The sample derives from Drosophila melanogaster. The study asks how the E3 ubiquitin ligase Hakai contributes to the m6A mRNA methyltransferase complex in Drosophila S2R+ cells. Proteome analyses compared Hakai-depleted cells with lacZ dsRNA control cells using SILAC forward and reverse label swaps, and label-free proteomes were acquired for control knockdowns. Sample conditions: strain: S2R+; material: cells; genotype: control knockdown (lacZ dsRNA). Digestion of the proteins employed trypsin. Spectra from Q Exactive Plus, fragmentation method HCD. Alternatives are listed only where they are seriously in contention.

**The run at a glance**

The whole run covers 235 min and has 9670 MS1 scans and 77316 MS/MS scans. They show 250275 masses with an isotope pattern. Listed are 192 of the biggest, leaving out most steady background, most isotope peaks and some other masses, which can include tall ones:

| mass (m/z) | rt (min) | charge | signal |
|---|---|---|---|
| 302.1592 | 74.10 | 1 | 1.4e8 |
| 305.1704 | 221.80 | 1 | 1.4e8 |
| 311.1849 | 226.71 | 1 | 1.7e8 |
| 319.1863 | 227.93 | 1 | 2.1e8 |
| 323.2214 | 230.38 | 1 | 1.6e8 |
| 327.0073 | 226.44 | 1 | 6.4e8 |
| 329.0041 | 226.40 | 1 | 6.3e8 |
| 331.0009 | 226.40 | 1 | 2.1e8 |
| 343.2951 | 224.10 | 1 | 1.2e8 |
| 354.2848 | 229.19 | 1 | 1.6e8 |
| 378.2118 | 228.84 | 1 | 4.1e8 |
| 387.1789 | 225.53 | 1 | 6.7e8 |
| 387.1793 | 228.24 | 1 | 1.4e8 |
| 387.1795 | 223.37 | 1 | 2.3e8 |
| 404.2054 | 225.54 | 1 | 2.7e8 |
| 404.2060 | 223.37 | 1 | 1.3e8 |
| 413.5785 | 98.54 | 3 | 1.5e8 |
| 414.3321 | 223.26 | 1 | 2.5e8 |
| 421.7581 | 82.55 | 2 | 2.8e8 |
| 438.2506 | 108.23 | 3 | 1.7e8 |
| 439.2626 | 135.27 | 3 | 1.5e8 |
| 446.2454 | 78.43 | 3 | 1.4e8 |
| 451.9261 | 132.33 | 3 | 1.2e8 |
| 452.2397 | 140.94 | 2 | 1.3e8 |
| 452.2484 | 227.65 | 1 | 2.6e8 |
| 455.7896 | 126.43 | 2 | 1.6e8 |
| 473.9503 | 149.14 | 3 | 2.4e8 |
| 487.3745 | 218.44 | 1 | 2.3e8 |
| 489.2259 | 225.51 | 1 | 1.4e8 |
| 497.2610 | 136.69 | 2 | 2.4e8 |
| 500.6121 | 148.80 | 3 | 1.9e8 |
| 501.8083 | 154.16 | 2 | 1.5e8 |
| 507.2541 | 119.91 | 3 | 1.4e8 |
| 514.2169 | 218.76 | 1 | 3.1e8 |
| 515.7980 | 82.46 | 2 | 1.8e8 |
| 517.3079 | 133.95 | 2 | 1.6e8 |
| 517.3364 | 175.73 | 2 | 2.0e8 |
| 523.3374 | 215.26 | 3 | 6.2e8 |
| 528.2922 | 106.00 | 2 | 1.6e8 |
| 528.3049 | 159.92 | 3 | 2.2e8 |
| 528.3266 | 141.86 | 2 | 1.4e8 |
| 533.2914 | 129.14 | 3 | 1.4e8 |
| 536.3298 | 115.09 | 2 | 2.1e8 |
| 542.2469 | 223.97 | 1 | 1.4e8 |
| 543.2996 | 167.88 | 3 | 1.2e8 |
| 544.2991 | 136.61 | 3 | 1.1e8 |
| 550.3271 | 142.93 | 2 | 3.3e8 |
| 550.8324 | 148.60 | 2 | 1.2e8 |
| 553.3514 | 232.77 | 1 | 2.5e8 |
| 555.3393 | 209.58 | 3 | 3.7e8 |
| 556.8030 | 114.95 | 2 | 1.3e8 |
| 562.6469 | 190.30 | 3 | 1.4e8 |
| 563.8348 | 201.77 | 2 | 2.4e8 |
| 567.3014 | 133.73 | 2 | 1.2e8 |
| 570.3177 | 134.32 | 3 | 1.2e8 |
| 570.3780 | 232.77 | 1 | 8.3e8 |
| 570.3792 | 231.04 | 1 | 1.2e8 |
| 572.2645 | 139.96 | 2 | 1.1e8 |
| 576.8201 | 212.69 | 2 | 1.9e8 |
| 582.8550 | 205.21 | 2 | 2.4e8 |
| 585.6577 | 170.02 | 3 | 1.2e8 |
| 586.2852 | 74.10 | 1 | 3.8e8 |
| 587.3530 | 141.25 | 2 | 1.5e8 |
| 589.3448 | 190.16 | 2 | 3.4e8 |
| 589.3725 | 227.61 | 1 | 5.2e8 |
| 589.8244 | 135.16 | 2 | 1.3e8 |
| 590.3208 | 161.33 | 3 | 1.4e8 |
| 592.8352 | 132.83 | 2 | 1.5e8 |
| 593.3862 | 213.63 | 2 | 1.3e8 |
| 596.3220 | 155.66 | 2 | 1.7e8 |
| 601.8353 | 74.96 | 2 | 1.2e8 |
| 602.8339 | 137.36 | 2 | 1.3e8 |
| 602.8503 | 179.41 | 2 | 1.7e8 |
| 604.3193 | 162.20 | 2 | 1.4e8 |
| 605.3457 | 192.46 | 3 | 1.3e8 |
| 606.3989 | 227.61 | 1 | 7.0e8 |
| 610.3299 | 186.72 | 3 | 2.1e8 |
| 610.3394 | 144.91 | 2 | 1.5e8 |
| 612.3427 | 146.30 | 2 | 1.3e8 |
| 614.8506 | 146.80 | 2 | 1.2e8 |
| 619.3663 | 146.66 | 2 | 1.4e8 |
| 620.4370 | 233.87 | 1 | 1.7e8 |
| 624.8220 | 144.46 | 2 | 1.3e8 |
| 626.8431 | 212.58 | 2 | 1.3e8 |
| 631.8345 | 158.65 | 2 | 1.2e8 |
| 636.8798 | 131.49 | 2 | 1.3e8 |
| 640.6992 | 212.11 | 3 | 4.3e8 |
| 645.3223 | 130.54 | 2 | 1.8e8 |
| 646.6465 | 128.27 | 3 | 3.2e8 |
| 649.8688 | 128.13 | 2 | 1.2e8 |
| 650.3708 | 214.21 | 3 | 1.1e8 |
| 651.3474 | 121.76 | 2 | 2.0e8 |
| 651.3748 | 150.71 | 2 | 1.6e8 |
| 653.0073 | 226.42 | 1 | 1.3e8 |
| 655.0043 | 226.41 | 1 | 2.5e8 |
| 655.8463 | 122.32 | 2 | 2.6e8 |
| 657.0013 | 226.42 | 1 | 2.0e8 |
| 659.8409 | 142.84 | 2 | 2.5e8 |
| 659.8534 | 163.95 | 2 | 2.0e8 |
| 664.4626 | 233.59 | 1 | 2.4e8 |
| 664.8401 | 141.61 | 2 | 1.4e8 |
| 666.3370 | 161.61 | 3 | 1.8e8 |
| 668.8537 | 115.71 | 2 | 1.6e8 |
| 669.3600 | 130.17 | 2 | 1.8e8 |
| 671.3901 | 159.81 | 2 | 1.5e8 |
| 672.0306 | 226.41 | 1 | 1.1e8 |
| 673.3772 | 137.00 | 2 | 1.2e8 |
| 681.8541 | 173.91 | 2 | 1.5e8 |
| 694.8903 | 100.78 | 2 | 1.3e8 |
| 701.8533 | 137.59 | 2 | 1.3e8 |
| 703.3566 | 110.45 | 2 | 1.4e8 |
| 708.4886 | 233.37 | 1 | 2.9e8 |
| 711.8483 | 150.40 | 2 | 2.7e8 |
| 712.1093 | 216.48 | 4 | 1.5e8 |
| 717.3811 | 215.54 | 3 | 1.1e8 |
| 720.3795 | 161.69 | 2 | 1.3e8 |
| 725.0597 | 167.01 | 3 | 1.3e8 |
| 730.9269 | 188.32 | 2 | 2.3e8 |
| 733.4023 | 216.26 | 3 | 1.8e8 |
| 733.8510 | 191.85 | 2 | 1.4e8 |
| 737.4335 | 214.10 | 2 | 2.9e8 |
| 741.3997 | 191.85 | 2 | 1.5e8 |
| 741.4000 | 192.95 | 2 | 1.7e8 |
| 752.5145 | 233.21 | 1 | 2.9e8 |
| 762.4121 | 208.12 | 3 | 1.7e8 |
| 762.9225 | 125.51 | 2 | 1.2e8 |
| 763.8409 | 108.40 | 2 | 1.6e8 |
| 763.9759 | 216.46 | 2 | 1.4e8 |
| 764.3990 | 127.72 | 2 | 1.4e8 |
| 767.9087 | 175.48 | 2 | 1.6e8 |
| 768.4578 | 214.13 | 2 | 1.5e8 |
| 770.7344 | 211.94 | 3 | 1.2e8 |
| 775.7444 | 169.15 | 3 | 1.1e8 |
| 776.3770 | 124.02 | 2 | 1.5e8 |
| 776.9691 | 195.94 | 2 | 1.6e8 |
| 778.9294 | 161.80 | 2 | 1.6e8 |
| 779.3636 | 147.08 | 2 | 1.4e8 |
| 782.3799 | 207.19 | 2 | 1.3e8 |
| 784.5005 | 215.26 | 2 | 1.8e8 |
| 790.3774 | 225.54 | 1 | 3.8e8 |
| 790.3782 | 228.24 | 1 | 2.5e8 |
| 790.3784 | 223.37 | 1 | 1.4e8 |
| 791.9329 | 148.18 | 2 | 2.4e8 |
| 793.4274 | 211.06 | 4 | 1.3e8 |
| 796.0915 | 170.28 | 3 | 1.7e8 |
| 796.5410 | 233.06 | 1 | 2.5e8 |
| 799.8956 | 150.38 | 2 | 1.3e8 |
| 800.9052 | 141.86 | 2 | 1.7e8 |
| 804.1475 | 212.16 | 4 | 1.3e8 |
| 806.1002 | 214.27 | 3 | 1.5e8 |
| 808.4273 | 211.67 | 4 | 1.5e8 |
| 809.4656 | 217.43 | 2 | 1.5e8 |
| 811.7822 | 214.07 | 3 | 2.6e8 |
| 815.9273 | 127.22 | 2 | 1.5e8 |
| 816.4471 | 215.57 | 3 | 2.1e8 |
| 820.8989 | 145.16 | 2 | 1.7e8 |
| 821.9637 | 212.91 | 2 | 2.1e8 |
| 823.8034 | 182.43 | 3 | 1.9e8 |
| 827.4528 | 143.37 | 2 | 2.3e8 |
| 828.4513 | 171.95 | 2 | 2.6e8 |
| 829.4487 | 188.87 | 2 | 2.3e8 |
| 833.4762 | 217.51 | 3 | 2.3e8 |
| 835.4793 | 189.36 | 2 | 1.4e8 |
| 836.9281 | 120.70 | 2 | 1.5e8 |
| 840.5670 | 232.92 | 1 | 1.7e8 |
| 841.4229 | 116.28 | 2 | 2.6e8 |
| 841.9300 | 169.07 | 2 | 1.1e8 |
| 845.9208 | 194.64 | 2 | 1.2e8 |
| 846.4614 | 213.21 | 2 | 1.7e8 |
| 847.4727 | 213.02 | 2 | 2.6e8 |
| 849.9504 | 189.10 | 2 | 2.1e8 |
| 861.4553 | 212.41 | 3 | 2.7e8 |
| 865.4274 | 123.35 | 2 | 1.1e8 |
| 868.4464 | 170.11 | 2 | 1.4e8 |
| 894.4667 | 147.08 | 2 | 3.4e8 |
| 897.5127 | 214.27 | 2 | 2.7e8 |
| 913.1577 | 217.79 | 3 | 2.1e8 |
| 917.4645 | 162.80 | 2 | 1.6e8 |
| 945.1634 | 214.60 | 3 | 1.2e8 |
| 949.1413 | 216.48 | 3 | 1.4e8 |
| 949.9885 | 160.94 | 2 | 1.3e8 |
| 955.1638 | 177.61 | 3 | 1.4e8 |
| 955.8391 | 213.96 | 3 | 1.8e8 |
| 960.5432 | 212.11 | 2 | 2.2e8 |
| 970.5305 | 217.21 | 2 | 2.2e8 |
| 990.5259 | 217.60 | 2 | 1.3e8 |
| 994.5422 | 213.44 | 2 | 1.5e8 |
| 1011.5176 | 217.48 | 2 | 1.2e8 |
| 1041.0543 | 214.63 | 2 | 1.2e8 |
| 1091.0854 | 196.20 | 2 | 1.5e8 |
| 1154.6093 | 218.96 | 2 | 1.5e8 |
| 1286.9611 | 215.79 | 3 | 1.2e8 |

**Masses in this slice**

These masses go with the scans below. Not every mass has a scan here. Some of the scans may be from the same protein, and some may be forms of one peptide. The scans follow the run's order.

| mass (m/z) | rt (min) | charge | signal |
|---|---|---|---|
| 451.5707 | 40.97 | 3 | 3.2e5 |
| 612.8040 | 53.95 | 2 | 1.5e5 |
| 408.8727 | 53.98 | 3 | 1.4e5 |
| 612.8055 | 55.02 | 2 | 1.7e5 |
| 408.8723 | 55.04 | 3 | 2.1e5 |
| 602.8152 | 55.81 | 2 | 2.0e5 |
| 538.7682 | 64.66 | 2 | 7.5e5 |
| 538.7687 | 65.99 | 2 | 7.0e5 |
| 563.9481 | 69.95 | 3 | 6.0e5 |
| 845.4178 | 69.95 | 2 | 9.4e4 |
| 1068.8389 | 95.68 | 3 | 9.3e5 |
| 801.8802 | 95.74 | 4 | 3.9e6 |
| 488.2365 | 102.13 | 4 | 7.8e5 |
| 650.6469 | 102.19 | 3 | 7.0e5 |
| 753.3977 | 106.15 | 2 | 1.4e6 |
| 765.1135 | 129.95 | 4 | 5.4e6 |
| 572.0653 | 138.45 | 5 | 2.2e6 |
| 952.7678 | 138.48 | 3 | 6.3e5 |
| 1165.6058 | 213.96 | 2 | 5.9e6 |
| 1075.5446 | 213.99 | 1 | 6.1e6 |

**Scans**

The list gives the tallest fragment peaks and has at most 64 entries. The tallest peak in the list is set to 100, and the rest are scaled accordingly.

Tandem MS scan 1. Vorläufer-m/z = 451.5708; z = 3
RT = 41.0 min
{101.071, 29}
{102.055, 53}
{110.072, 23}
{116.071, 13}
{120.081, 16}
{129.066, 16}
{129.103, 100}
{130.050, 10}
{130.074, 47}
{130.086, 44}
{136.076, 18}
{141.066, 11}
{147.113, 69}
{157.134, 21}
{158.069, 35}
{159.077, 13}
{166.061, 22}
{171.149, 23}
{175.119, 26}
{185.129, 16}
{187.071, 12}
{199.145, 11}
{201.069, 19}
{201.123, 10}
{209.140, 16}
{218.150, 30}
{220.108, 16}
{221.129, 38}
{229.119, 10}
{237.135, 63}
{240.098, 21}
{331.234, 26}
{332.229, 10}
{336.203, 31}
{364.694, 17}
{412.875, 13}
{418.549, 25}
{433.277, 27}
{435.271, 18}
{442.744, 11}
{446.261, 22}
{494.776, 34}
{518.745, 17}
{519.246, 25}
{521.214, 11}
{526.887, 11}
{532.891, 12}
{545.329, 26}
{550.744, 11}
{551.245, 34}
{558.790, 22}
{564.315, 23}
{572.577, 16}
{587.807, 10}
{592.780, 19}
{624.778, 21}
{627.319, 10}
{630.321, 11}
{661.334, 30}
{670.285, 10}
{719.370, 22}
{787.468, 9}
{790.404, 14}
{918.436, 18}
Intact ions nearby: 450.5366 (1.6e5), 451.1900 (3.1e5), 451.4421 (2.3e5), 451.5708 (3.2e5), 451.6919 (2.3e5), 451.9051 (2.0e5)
Proposed peptide: VHVVEQC(nem)TGKK
P(correct): 99%
Peak identities:
101.07	Q immonium
102.06	E immonium
110.07	H immonium
129.10	y1-H2O
130.09	y1-NH3
147.11	y1
209.14	a2
237.14	b2
332.23	y3
336.20	b3
418.55	y10³⁺
433.28	y4
435.27	b4
558.79	y9²⁺
564.32	b5
627.32	y10²⁺
661.33	y5
918.44	y7

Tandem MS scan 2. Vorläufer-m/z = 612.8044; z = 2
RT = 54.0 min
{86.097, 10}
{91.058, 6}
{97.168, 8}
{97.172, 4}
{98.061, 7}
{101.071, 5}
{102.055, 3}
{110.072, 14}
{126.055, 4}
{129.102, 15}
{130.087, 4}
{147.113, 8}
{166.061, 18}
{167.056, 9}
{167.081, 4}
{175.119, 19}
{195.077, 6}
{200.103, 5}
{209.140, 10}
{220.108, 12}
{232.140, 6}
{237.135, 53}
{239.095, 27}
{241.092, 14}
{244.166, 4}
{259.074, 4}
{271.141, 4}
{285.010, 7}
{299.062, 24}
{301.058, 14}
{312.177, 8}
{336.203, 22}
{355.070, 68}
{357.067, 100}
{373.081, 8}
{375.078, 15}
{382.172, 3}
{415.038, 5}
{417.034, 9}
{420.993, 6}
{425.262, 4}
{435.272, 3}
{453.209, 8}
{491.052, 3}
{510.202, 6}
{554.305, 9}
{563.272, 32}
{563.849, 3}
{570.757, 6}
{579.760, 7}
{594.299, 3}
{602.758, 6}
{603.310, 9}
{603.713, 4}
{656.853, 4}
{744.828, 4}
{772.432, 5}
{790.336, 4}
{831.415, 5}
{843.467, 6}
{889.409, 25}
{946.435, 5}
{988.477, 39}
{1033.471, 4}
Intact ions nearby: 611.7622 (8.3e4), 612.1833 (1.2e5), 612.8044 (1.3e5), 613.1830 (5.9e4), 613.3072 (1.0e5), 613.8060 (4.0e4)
Compared with scan 1, this peptide measures about 128.10 Da lighter. The peaks in common include that scan's b2, b3, b4 and y1. Moved by the same mass, divided by the ion's charge: that scan's y7 to 790.34 (y6 here), y10²⁺ to 563.27 (y9²⁺ here).
Proposed peptide: VHVVEQC(nem)TGK
P(correct): 99%
Peak identities:
101.07	Q immonium
102.06	E immonium
110.07	H immonium
129.10	y1-H2O
130.09	y1-NH3
147.11	y1
209.14	a2
237.14	b2
336.20	b3
435.27	b4
563.27	y9²⁺
790.34	y6
889.41	y7
988.48	y8

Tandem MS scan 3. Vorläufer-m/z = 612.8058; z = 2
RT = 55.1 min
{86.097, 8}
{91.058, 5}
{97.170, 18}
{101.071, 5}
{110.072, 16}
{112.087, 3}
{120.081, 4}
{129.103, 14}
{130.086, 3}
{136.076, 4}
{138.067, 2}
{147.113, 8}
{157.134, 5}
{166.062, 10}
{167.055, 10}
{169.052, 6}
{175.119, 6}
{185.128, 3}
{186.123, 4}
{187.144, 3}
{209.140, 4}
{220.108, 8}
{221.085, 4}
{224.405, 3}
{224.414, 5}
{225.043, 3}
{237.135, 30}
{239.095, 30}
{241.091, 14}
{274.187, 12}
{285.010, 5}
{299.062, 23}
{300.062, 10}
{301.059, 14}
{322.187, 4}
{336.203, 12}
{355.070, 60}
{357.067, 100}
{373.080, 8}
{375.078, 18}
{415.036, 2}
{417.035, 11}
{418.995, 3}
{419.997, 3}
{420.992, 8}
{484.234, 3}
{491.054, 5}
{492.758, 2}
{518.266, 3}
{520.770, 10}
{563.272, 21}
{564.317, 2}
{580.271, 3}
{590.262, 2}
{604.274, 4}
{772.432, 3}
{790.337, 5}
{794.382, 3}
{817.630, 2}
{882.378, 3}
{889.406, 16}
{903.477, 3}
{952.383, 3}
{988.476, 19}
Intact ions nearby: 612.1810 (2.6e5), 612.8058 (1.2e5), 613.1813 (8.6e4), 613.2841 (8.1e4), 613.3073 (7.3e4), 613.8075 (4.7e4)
Same precursor as scan 2. Recurring here: scan 2's b2, b3, y1, y6, y7, y8 and y9²⁺.
Proposed peptide: VHVVEQC(nem)TGK
P(correct): 99%
Peak identities:
101.07	Q immonium
110.07	H immonium
129.10	y1-H2O
130.09	y1-NH3
147.11	y1
186.12	y2-H2O
209.14	a2
237.14	b2
336.20	b3
563.27	y9²⁺
564.32	b5
790.34	y6
889.41	y7
988.48	y8

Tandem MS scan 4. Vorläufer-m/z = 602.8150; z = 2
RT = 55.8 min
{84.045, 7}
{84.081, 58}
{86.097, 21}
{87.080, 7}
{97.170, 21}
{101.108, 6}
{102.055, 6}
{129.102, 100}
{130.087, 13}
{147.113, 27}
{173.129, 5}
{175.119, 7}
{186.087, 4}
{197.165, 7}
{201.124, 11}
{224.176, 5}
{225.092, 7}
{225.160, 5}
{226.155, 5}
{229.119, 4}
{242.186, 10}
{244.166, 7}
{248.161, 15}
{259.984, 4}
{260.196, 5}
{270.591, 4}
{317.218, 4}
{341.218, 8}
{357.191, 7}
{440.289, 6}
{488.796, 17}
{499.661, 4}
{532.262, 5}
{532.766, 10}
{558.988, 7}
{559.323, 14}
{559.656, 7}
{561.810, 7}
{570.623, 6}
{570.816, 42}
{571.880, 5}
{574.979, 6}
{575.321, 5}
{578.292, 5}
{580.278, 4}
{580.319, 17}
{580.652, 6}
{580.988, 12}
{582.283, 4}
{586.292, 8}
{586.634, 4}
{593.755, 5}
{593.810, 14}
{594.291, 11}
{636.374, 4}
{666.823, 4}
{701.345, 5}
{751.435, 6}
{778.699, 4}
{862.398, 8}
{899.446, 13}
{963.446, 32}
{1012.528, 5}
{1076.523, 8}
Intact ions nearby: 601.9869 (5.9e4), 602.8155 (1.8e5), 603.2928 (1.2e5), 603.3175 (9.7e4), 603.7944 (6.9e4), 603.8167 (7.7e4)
Proposed peptide: KLTGDDAPM(ox)LK
P(correct): 99%
Peak identities:
84.08	K-NH3 immonium
86.10	L/I immonium
101.11	a1
129.10	y1-H2O
130.09	y1-NH3
147.11	y1
224.18	b2-H2O
225.16	b2-NH3
242.19	b2
260.20	y2
440.29	y4-CH4SO
570.82	p-CH4SO²⁺
575.32	y5
593.81	p-H2O²⁺
701.35	b7
862.40	y8
899.45	y9-CH4SO
963.45	y9
1012.53	y10-CH4SO
1076.52	y10

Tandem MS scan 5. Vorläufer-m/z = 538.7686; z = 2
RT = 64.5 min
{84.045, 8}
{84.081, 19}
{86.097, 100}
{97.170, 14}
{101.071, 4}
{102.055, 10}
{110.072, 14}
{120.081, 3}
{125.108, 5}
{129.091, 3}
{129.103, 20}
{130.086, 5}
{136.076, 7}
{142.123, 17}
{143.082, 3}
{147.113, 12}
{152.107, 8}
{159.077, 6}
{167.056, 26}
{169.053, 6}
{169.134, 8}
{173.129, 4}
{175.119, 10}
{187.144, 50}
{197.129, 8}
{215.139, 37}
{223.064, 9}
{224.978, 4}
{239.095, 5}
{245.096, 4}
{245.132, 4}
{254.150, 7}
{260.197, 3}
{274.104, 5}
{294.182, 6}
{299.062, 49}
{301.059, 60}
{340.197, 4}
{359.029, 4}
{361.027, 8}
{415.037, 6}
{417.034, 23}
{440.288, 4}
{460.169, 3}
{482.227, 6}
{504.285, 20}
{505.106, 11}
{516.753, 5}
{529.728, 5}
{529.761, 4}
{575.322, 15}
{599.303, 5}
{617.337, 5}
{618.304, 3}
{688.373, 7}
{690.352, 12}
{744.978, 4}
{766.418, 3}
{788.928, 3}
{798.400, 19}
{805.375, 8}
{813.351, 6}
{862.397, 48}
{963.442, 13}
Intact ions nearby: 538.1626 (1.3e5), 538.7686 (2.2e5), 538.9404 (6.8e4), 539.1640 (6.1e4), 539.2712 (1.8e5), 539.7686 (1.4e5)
Compared with scan 4, this peptide measures about 128.09 Da lighter. Recurring here: scan 4's y1, y2, y5, y8 and y9.
Proposed peptide: LTGDDAPM(ox)LK
P(correct): 99%
Peak identities:
84.08	K-NH3 immonium
86.10	L/I immonium
129.10	y1-H2O
130.09	y1-NH3
147.11	y1
159.08	int(TG)
187.14	a2
197.13	b2-H2O
215.14	b2
245.10	int(PM(ox))
254.15	b3-H2O
260.20	y2
274.10	int(TGD)
440.29	y4-CH4SO
482.23	y9²⁺
504.29	y4
529.76	p-H2O²⁺
575.32	y5
690.35	y6
798.40	y8-CH4SO
805.38	y7
862.40	y8
963.44	y9

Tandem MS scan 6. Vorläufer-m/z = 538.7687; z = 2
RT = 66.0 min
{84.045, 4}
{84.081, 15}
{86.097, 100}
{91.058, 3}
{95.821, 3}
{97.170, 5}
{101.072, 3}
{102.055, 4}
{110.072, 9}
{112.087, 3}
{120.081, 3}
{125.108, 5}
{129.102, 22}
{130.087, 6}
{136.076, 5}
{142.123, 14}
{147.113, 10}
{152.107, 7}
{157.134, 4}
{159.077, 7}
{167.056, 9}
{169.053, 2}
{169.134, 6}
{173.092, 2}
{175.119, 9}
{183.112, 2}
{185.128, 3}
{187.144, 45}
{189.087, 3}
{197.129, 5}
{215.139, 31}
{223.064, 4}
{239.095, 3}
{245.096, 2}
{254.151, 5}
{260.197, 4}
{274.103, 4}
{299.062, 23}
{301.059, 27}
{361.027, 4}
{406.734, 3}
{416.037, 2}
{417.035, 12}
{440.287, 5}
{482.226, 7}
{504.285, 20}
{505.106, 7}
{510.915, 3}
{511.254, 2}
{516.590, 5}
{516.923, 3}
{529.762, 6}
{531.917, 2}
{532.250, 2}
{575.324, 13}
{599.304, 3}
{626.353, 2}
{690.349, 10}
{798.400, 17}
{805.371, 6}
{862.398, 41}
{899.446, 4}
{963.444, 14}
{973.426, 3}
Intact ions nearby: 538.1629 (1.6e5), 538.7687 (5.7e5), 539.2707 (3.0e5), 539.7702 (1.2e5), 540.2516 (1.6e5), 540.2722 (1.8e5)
Same precursor as scan 5. The peaks in common include that scan's y2, y4, y5, y6, y7, y8, y9 and y9²⁺.
Proposed peptide: LTGDDAPM(ox)LK
P(correct): 99%
Peak identities:
84.08	K-NH3 immonium
86.10	L/I immonium
129.10	y1-H2O
130.09	y1-NH3
147.11	y1
159.08	int(TG)
187.14	a2
197.13	b2-H2O
215.14	b2
245.10	int(PM(ox))
254.15	b3-H2O
260.20	y2
274.10	int(TGD)
440.29	y4-CH4SO
482.23	y9²⁺
504.29	y4
529.76	p-H2O²⁺
575.32	y5
626.35	y6-CH4SO
690.35	y6
798.40	y8-CH4SO
805.37	y7
862.40	y8
899.45	y9-CH4SO
963.44	y9

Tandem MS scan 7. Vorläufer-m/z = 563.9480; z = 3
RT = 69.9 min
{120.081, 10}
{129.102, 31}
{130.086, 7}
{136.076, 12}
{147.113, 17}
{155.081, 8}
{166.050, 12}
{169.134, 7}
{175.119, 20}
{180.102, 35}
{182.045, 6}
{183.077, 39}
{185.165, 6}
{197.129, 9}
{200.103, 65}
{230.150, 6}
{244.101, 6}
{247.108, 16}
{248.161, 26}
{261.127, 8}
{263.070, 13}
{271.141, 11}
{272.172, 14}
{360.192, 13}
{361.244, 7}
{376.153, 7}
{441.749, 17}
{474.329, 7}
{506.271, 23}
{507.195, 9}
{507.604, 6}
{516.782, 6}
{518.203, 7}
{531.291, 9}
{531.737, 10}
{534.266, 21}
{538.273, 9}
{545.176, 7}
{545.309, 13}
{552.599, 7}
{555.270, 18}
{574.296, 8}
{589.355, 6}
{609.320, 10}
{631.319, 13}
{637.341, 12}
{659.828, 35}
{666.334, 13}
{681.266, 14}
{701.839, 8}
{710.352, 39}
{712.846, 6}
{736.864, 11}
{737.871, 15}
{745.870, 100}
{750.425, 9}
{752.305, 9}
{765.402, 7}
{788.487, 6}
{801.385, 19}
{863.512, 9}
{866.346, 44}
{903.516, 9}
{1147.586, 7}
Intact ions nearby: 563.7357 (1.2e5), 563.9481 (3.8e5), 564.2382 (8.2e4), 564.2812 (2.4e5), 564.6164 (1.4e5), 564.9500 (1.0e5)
Proposed peptide: AQATGNDEDAKDLITK
P(correct): 99%
Peak identities:
129.10	y1-H2O
130.09	y1-NH3
147.11	y1
183.08	b2-NH3
200.10	b2
230.15	y2-H2O
248.16	y2
271.14	b3
361.24	y3
474.33	y4
516.78	y9²⁺
574.30	y10²⁺
589.36	y5
631.32	y11²⁺
659.83	y12²⁺
701.84	y13-NH3²⁺
710.35	y13²⁺
736.86	y14-H2O²⁺
745.87	y14²⁺
788.49	y7
801.39	y15-NH3²⁺
903.52	y8
1147.59	y10

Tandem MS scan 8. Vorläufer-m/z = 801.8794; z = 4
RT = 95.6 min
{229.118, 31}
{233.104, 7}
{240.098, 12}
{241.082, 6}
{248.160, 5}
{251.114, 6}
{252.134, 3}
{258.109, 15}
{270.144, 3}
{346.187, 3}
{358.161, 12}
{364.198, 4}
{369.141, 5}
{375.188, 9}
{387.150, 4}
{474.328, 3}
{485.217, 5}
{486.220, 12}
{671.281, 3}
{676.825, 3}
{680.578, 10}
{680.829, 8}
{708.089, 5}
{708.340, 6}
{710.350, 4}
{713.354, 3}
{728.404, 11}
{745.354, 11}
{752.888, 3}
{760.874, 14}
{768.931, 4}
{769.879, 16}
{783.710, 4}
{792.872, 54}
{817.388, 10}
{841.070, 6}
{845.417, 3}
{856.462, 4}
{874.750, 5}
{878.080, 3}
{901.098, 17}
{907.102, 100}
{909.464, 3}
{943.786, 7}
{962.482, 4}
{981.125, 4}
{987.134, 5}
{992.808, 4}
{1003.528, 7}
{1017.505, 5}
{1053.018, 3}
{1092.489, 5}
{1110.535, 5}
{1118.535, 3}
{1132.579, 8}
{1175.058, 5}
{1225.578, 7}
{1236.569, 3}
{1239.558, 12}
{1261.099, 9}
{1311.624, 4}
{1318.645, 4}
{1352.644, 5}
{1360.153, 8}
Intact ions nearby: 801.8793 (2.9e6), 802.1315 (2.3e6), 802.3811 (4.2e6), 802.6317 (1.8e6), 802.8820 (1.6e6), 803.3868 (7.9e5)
Compared with scan 7, this peptide measures about 1514.67 Da heavier. Recurring here: that scan's y2, y4 and y13²⁺.
Proposed peptide: VEEQPTATEDATDKAQATGNDEDAKDLITK
P(correct): 99%
Peak identities:
229.12	b2
240.10	int(EQ-H2O)
248.16	y2
252.13	int(PTA-H2O)
258.11	int(EQ)
270.14	int(PTA)
358.16	b3
369.14	int(EEQ-H2O)
387.15	int(EEQ)
474.33	y4
486.22	b4
710.35	y13²⁺
783.71	y22³⁺
817.39	y23³⁺
841.07	y24³⁺
845.42	y16²⁺
874.75	y25³⁺
907.10	y26³⁺
909.46	y17²⁺
992.81	y28³⁺
1017.51	y19²⁺
1053.02	y20²⁺
1110.54	y21²⁺
1175.06	y22²⁺
1225.58	y23²⁺
1261.10	y24²⁺
1311.62	y25²⁺
1318.65	y12
1360.15	y26²⁺

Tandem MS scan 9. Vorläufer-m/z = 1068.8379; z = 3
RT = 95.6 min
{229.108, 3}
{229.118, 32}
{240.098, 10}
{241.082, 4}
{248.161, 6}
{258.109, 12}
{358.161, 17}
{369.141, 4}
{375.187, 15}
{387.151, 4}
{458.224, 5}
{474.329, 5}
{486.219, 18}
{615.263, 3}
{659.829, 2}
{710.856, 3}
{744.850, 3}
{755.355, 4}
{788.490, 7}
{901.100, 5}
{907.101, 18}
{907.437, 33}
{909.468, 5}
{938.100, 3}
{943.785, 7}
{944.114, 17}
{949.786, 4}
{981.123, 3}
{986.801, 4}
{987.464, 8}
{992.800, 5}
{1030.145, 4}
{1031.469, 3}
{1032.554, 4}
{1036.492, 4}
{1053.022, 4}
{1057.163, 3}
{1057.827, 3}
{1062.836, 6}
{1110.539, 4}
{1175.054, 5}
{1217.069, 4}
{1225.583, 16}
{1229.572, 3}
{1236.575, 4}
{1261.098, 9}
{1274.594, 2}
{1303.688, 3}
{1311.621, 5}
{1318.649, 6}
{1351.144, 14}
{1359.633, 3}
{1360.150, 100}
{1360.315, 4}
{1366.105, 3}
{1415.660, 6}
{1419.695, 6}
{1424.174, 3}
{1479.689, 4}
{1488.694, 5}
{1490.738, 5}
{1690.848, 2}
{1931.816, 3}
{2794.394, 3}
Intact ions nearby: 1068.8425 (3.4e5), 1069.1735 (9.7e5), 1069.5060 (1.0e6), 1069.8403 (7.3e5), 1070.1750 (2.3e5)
Same neutral mass as scan 8, in a different charge state and at about the same time. Shared peaks include scan 8's y20²⁺, y21²⁺, y22²⁺, y23²⁺, y24²⁺, y25²⁺, y26²⁺ and y28³⁺.
Proposed peptide: VEEQPTATEDATDKAQATGNDEDAKDLITK
P(correct): 99%
Peak identities:
229.12	b2
240.10	int(EQ-H2O)
248.16	y2
258.11	int(EQ)
358.16	b3
369.14	int(EEQ-H2O)
387.15	int(EEQ)
458.22	a4
474.33	y4
486.22	b4
615.26	int(PTATED)
659.83	y12²⁺
755.36	b7
788.49	y7
909.47	y17²⁺
949.79	y27³⁺
992.80	y28³⁺
1032.55	y9
1053.02	y20²⁺
1062.84	p-H2O³⁺
1110.54	y21²⁺
1175.05	y22²⁺
1217.07	y23-NH3²⁺
1225.58	y23²⁺
1261.10	y24²⁺
1311.62	y25²⁺
1318.65	y12
1351.14	y26-H2O²⁺
1360.15	y26²⁺
1366.11	b26²⁺
1415.66	y27-NH3²⁺
1419.70	y13
1424.17	y27²⁺
1479.69	y28-H2O²⁺
1488.69	y28²⁺
1490.74	y14

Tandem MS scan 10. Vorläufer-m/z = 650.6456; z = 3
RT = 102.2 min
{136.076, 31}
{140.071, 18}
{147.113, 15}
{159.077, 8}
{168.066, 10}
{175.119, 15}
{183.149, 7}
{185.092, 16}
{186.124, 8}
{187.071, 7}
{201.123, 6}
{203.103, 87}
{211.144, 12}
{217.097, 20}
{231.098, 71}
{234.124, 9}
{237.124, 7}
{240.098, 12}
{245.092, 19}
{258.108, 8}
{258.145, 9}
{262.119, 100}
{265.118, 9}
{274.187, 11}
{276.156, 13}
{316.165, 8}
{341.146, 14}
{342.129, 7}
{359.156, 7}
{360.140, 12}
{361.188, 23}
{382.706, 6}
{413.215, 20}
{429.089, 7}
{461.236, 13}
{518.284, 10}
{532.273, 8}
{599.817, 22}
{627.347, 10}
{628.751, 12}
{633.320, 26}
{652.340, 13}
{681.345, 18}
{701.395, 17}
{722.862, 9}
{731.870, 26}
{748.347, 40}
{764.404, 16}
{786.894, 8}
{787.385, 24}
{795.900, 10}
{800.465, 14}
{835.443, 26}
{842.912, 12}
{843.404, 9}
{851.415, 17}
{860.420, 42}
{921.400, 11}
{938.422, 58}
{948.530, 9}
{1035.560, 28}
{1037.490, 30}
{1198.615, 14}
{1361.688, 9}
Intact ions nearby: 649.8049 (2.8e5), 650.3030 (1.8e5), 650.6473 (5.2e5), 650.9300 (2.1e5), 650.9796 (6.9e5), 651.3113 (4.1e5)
Proposed peptide: TEEQTYYSIAHTIHEK
P(correct): 99%
Peak identities:
136.08	Y immonium
147.11	y1
201.12	int(SI)
203.10	a2
231.10	b2
237.12	int(TY-CO)
240.10	int(EQ-H2O)
258.11	int(EQ)
258.15	y2-H2O
265.12	int(TY)
276.16	y2
341.15	int(EQT-H2O)
342.13	b3-H2O
359.16	int(EQT)
360.14	b3
382.71	y6²⁺
413.22	y3
518.28	y9²⁺
599.82	y10²⁺
627.35	y5
681.35	y11²⁺
722.86	y12-H2O²⁺
731.87	y12²⁺
764.40	y6
786.89	y13-H2O²⁺
787.39	y13-NH3²⁺
795.90	y13²⁺
835.44	y7
851.42	y14-H2O²⁺
860.42	y14²⁺
948.53	y8
1035.56	y9
1198.62	y10
1361.69	y11

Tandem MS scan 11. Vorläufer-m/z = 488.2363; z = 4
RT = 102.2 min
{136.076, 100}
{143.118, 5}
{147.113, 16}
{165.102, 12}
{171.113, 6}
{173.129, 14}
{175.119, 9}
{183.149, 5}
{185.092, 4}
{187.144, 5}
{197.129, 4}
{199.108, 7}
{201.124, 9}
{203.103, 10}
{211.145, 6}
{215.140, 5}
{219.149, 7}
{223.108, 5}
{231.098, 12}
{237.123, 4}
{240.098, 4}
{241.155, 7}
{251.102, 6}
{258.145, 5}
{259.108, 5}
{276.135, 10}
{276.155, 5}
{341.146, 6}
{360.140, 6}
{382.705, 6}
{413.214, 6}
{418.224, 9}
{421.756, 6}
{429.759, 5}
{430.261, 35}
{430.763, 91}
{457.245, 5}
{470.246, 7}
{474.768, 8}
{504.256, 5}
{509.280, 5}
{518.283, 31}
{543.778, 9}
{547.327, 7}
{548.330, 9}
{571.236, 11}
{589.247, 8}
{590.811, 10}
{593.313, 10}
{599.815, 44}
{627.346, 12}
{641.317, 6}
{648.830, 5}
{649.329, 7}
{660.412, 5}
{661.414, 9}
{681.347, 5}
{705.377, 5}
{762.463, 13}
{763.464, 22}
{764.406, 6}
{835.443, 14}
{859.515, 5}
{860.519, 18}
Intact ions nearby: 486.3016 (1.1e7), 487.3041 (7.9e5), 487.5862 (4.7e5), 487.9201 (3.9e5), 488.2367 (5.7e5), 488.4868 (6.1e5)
The same neutral mass as scan 10, in a different charge state and at about the same time. Recurring here: scan 10's y3, y5, y6, y6²⁺, y7, y9²⁺, y10²⁺ and y11²⁺.
Proposed peptide: TEEQTYYSIAHTIHEK
P(correct): 99%
Peak identities:
136.08	Y immonium
147.11	y1
173.13	int(SI-CO)
187.14	int(TI-CO)
197.13	int(TI-H2O)
201.12	int(SI)
203.10	a2
215.14	int(TI)
223.11	int(YS-CO)
231.10	b2
251.10	int(YS)
258.15	y2-H2O
276.16	y2
360.14	b3
382.71	y6²⁺
413.21	y3
418.22	y7²⁺
474.77	y8²⁺
518.28	y9²⁺
571.24	b5-H2O
589.25	b5
590.81	y10-H2O²⁺
599.82	y10²⁺
627.35	y5
681.35	y11²⁺
764.41	y6
835.44	y7

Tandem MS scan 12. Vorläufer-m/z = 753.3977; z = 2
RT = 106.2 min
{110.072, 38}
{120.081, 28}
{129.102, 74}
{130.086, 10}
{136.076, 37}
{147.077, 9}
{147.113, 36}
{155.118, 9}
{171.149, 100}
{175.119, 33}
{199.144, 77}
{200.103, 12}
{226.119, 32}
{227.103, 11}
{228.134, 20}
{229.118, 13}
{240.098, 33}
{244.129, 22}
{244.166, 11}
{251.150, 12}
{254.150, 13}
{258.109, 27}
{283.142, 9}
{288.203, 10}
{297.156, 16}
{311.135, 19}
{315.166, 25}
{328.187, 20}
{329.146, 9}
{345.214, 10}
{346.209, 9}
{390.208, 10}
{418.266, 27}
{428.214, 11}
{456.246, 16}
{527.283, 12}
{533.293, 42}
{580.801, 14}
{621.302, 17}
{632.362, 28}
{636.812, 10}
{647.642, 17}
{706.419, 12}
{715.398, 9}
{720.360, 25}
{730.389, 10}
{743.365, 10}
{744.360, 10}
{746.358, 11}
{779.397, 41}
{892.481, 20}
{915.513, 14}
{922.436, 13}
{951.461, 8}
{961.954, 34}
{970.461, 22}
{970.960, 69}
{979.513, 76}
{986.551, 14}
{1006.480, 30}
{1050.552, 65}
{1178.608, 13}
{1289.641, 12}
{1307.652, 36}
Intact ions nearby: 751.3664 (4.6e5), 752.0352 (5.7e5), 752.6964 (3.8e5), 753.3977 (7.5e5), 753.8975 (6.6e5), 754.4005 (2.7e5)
Proposed peptide: VVEQASIM(ox)VN(deam)GTLK
P(correct): 99%
Peak identities:
129.10	y1-H2O
130.09	y1-NH3
147.11	y1
171.15	a2
199.14	b2
200.10	int(QA)
229.12	int(VE)
240.10	int(EQ-H2O)
258.11	int(EQ)
311.14	int(EQA-H2O)
328.19	b3
329.15	int(EQA)
418.27	y4
428.21	int(VEQA)
456.25	b4
527.28	b5
533.29	y5
580.80	y11-H2O²⁺
632.36	y6
715.40	y7-CH4SO
779.40	y7
892.48	y8
915.51	y9-CH4SO
979.51	y9
986.55	y10-CH4SO
1050.55	y10
1178.61	y11
1289.64	y12-H2O
1307.65	y12

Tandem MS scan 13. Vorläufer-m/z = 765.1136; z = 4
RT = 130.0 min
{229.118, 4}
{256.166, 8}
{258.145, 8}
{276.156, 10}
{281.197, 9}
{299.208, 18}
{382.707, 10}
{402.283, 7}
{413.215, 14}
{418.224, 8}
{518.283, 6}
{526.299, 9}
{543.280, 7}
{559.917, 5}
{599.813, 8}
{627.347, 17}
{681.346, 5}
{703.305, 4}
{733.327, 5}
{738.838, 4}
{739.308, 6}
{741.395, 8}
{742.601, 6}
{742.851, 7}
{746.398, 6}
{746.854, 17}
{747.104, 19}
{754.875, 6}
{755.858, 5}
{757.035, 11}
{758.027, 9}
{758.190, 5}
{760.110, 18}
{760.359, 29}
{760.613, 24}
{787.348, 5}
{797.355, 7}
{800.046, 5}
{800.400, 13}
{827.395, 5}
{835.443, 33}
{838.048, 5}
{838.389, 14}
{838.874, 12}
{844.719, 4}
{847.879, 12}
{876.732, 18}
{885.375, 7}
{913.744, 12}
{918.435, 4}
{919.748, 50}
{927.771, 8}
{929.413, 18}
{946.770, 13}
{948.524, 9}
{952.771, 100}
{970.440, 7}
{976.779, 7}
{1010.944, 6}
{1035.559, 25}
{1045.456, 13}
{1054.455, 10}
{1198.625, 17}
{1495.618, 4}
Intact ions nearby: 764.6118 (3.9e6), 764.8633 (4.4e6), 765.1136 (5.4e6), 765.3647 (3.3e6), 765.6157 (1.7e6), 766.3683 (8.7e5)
Proposed peptide: AKVEDDEYRTEEQTYYSIAHTIHEK with an M+2 precursor
P(correct): 99%
Peak identities:
229.12	int(VE)
258.15	y2-H2O
276.16	y2
281.20	b3-H2O
299.21	b3
382.71	y6²⁺
413.22	y3
418.22	y7²⁺
518.28	y9²⁺
526.30	y4
543.28	b5
599.81	y10²⁺
627.35	y5
681.35	y11²⁺
703.31	b17³⁺
733.33	b12²⁺
746.40	y6-H2O
746.85	y24⁴⁺
747.10	y24⁴⁺ isotope
757.04	y18³⁺
760.11	p-H2O⁴⁺
760.36	p-NH3⁴⁺
760.61	p-NH3⁴⁺ isotope
787.35	b7
797.36	b13²⁺
800.05	y19³⁺
835.44	y7
838.39	y20³⁺
838.87	b14-H2O²⁺
847.88	b14²⁺
876.73	y21³⁺
919.75	y22³⁺
929.41	b15²⁺
948.52	y8
952.77	y23³⁺
970.44	b24³⁺
1010.94	b16²⁺
1035.56	y9
1045.46	b17-H2O²⁺
1054.46	b17²⁺
1198.63	y10

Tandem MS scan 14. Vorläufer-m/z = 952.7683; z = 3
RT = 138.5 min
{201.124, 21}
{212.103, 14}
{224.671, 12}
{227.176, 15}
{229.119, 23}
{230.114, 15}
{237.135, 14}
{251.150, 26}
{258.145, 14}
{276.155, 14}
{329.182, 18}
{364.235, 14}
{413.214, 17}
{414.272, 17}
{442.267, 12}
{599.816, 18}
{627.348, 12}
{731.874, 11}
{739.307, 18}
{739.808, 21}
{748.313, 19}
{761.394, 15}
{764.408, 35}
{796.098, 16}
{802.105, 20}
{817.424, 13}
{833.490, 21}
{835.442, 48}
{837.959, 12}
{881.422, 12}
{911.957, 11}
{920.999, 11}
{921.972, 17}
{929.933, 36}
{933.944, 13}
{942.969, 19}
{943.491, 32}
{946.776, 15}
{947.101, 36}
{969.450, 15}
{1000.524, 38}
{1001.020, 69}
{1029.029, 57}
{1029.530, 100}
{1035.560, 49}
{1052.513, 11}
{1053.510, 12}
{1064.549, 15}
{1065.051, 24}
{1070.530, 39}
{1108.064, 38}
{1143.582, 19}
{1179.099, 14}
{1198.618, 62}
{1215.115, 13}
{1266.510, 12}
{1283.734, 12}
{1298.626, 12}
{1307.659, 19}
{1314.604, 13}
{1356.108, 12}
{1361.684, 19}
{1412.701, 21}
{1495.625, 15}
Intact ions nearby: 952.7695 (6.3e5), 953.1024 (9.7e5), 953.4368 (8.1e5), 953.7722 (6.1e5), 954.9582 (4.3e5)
Compared with scan 11, this peptide measures about 906.37 Da heavier. The peaks in common include scan 11's y2, y3, y5, y6, y7 and y10²⁺. Moved by the same mass: scan 11's b3 to 1266.51 (b10 here), b5 to 1495.63 (b12 here).
Proposed peptide: VEDDEYRTEEQTYYSIAHTIHEK
P(correct): 99%
Peak identities:
201.12	a2
229.12	b2
258.15	y2-H2O
276.16	y2
413.21	y3
599.82	y10²⁺
627.35	y5
731.87	y12²⁺
739.31	b12-H2O²⁺
739.81	b12-NH3²⁺
748.31	b12²⁺
764.41	y6
817.42	y7-H2O
835.44	y7
946.78	p-H2O³⁺
947.10	p-NH3³⁺
1035.56	y9
1053.51	y17²⁺
1198.62	y10
1266.51	b10
1314.60	y21²⁺
1361.68	y11
1495.63	b12

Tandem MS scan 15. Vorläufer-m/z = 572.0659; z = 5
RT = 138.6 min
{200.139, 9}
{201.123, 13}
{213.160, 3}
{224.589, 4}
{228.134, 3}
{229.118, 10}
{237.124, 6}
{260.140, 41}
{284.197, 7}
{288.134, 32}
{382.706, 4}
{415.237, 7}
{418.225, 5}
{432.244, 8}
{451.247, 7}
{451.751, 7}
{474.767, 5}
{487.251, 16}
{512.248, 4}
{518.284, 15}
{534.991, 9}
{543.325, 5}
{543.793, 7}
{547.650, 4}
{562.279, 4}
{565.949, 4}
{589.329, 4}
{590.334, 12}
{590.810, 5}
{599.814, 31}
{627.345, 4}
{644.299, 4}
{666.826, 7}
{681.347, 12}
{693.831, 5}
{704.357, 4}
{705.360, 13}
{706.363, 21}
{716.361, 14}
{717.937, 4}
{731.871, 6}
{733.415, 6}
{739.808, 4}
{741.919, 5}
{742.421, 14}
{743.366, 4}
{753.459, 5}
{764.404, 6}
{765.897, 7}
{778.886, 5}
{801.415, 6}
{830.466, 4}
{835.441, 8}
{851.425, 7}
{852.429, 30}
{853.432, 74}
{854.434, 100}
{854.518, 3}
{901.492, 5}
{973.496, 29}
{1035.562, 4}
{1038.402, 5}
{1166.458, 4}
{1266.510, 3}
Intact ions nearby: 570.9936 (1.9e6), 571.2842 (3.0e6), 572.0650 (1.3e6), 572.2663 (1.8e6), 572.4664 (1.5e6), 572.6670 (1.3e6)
Same neutral mass as scan 14, in a different charge state and at about the same time. The peaks in common include that scan's b2, b10, y5, y6, y7, y9, y10²⁺ and y12²⁺.
Proposed peptide: VEDDEYRTEEQTYYSIAHTIHEK
P(correct): 90%
Peak identities:
201.12	a2
229.12	b2
382.71	y6²⁺
418.23	y7²⁺
474.77	y8²⁺
518.28	y9²⁺
590.81	y10-H2O²⁺
599.81	y10²⁺
627.35	y5
681.35	y11²⁺
731.87	y12²⁺
764.40	y6
835.44	y7
1035.56	y9
1266.51	b10

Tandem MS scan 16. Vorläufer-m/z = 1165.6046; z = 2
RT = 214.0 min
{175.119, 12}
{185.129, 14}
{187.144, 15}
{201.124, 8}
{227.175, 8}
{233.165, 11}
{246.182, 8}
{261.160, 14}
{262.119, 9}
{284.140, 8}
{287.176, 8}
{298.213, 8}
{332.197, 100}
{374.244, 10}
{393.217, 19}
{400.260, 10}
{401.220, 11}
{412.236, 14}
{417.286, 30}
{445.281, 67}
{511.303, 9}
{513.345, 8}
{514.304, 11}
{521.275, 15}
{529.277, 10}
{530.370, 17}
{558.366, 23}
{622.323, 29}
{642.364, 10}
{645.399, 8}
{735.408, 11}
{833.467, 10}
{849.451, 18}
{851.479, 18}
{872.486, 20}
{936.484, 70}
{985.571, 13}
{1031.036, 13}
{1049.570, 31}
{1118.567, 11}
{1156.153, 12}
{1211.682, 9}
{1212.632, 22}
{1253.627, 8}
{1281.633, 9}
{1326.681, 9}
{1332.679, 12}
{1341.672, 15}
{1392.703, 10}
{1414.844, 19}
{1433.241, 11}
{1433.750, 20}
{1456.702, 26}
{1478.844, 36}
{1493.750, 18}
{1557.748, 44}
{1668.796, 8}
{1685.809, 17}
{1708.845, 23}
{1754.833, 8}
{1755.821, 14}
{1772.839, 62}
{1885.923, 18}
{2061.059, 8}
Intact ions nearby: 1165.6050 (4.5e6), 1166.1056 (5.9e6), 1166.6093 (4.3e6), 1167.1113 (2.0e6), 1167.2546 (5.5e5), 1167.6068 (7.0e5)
Proposed peptide: LAFLLSQTDEYISNLTQM(ox)VK
P(correct): 99%
Peak identities:
185.13	b2
201.12	int(LS)
227.18	int(LL)
233.17	int(FL-CO)
246.18	y2
261.16	int(FL)
332.20	b3
374.24	int(FLL)
393.22	y3
417.29	a4
445.28	b4
521.28	y4
530.37	a5
558.37	b5
622.32	y5
645.40	b6
735.41	y6
849.45	y7
872.49	y8-CH4SO
936.48	y8
985.57	y9-CH4SO
1049.57	y9
1118.57	b10
1212.63	y10
1281.63	b11
1341.67	y11
1392.70	y12-CH4SO
1456.70	y12
1493.75	y13-CH4SO
1557.75	y13
1685.81	y14
1708.85	y15-CH4SO
1754.83	y15-H2O
1755.82	y15-NH3
1772.84	y15
1885.92	y16

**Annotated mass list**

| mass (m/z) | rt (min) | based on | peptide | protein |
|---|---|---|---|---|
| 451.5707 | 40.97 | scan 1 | VHVVEQC(nem)TGKK | brm |
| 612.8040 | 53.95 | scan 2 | VHVVEQC(nem)TGK | brm |
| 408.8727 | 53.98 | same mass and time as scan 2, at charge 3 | VHVVEQC(nem)TGK | brm |
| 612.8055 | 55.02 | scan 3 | VHVVEQC(nem)TGK | brm |
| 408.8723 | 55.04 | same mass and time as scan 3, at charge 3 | VHVVEQC(nem)TGK | brm |
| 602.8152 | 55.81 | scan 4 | KLTGDDAPM(ox)LK | brm |
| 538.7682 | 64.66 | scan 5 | LTGDDAPM(ox)LK | brm |
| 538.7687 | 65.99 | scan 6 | LTGDDAPM(ox)LK | brm |
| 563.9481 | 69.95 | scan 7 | AQATGNDEDAKDLITK | brm |
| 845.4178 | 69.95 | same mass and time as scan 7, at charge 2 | AQATGNDEDAKDLITK | brm |
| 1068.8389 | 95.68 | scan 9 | VEEQPTATEDATDKAQATGNDEDAKDLITK | brm |
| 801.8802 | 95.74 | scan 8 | VEEQPTATEDATDKAQATGNDEDAKDLITK | brm |
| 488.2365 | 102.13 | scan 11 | TEEQTYYSIAHTIHEK | brm |
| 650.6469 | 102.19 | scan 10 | TEEQTYYSIAHTIHEK | brm |
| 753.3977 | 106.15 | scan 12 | VVEQASIM(ox)VN(deam)GTLK | brm |
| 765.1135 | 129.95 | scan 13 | AKVEDDEYRTEEQTYYSIAHTIHEK with an M+2 precursor | brm |
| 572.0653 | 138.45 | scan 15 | VEDDEYRTEEQTYYSIAHTIHEK | brm |
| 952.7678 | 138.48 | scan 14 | VEDDEYRTEEQTYYSIAHTIHEK | brm |
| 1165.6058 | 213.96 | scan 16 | LAFLLSQTDEYISNLTQM(ox)VK | brm |
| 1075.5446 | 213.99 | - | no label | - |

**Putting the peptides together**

- Scans 1, 2, 3, 4, 5, 6, 7, 8, 9, 10, 11, 12, 13, 14, 15 and 16: 11 peptides of ATP-dependent helicase brm (brm, P25439). These scans cover residues 591-610, 654-674 and 706-774 of its 1638 residues.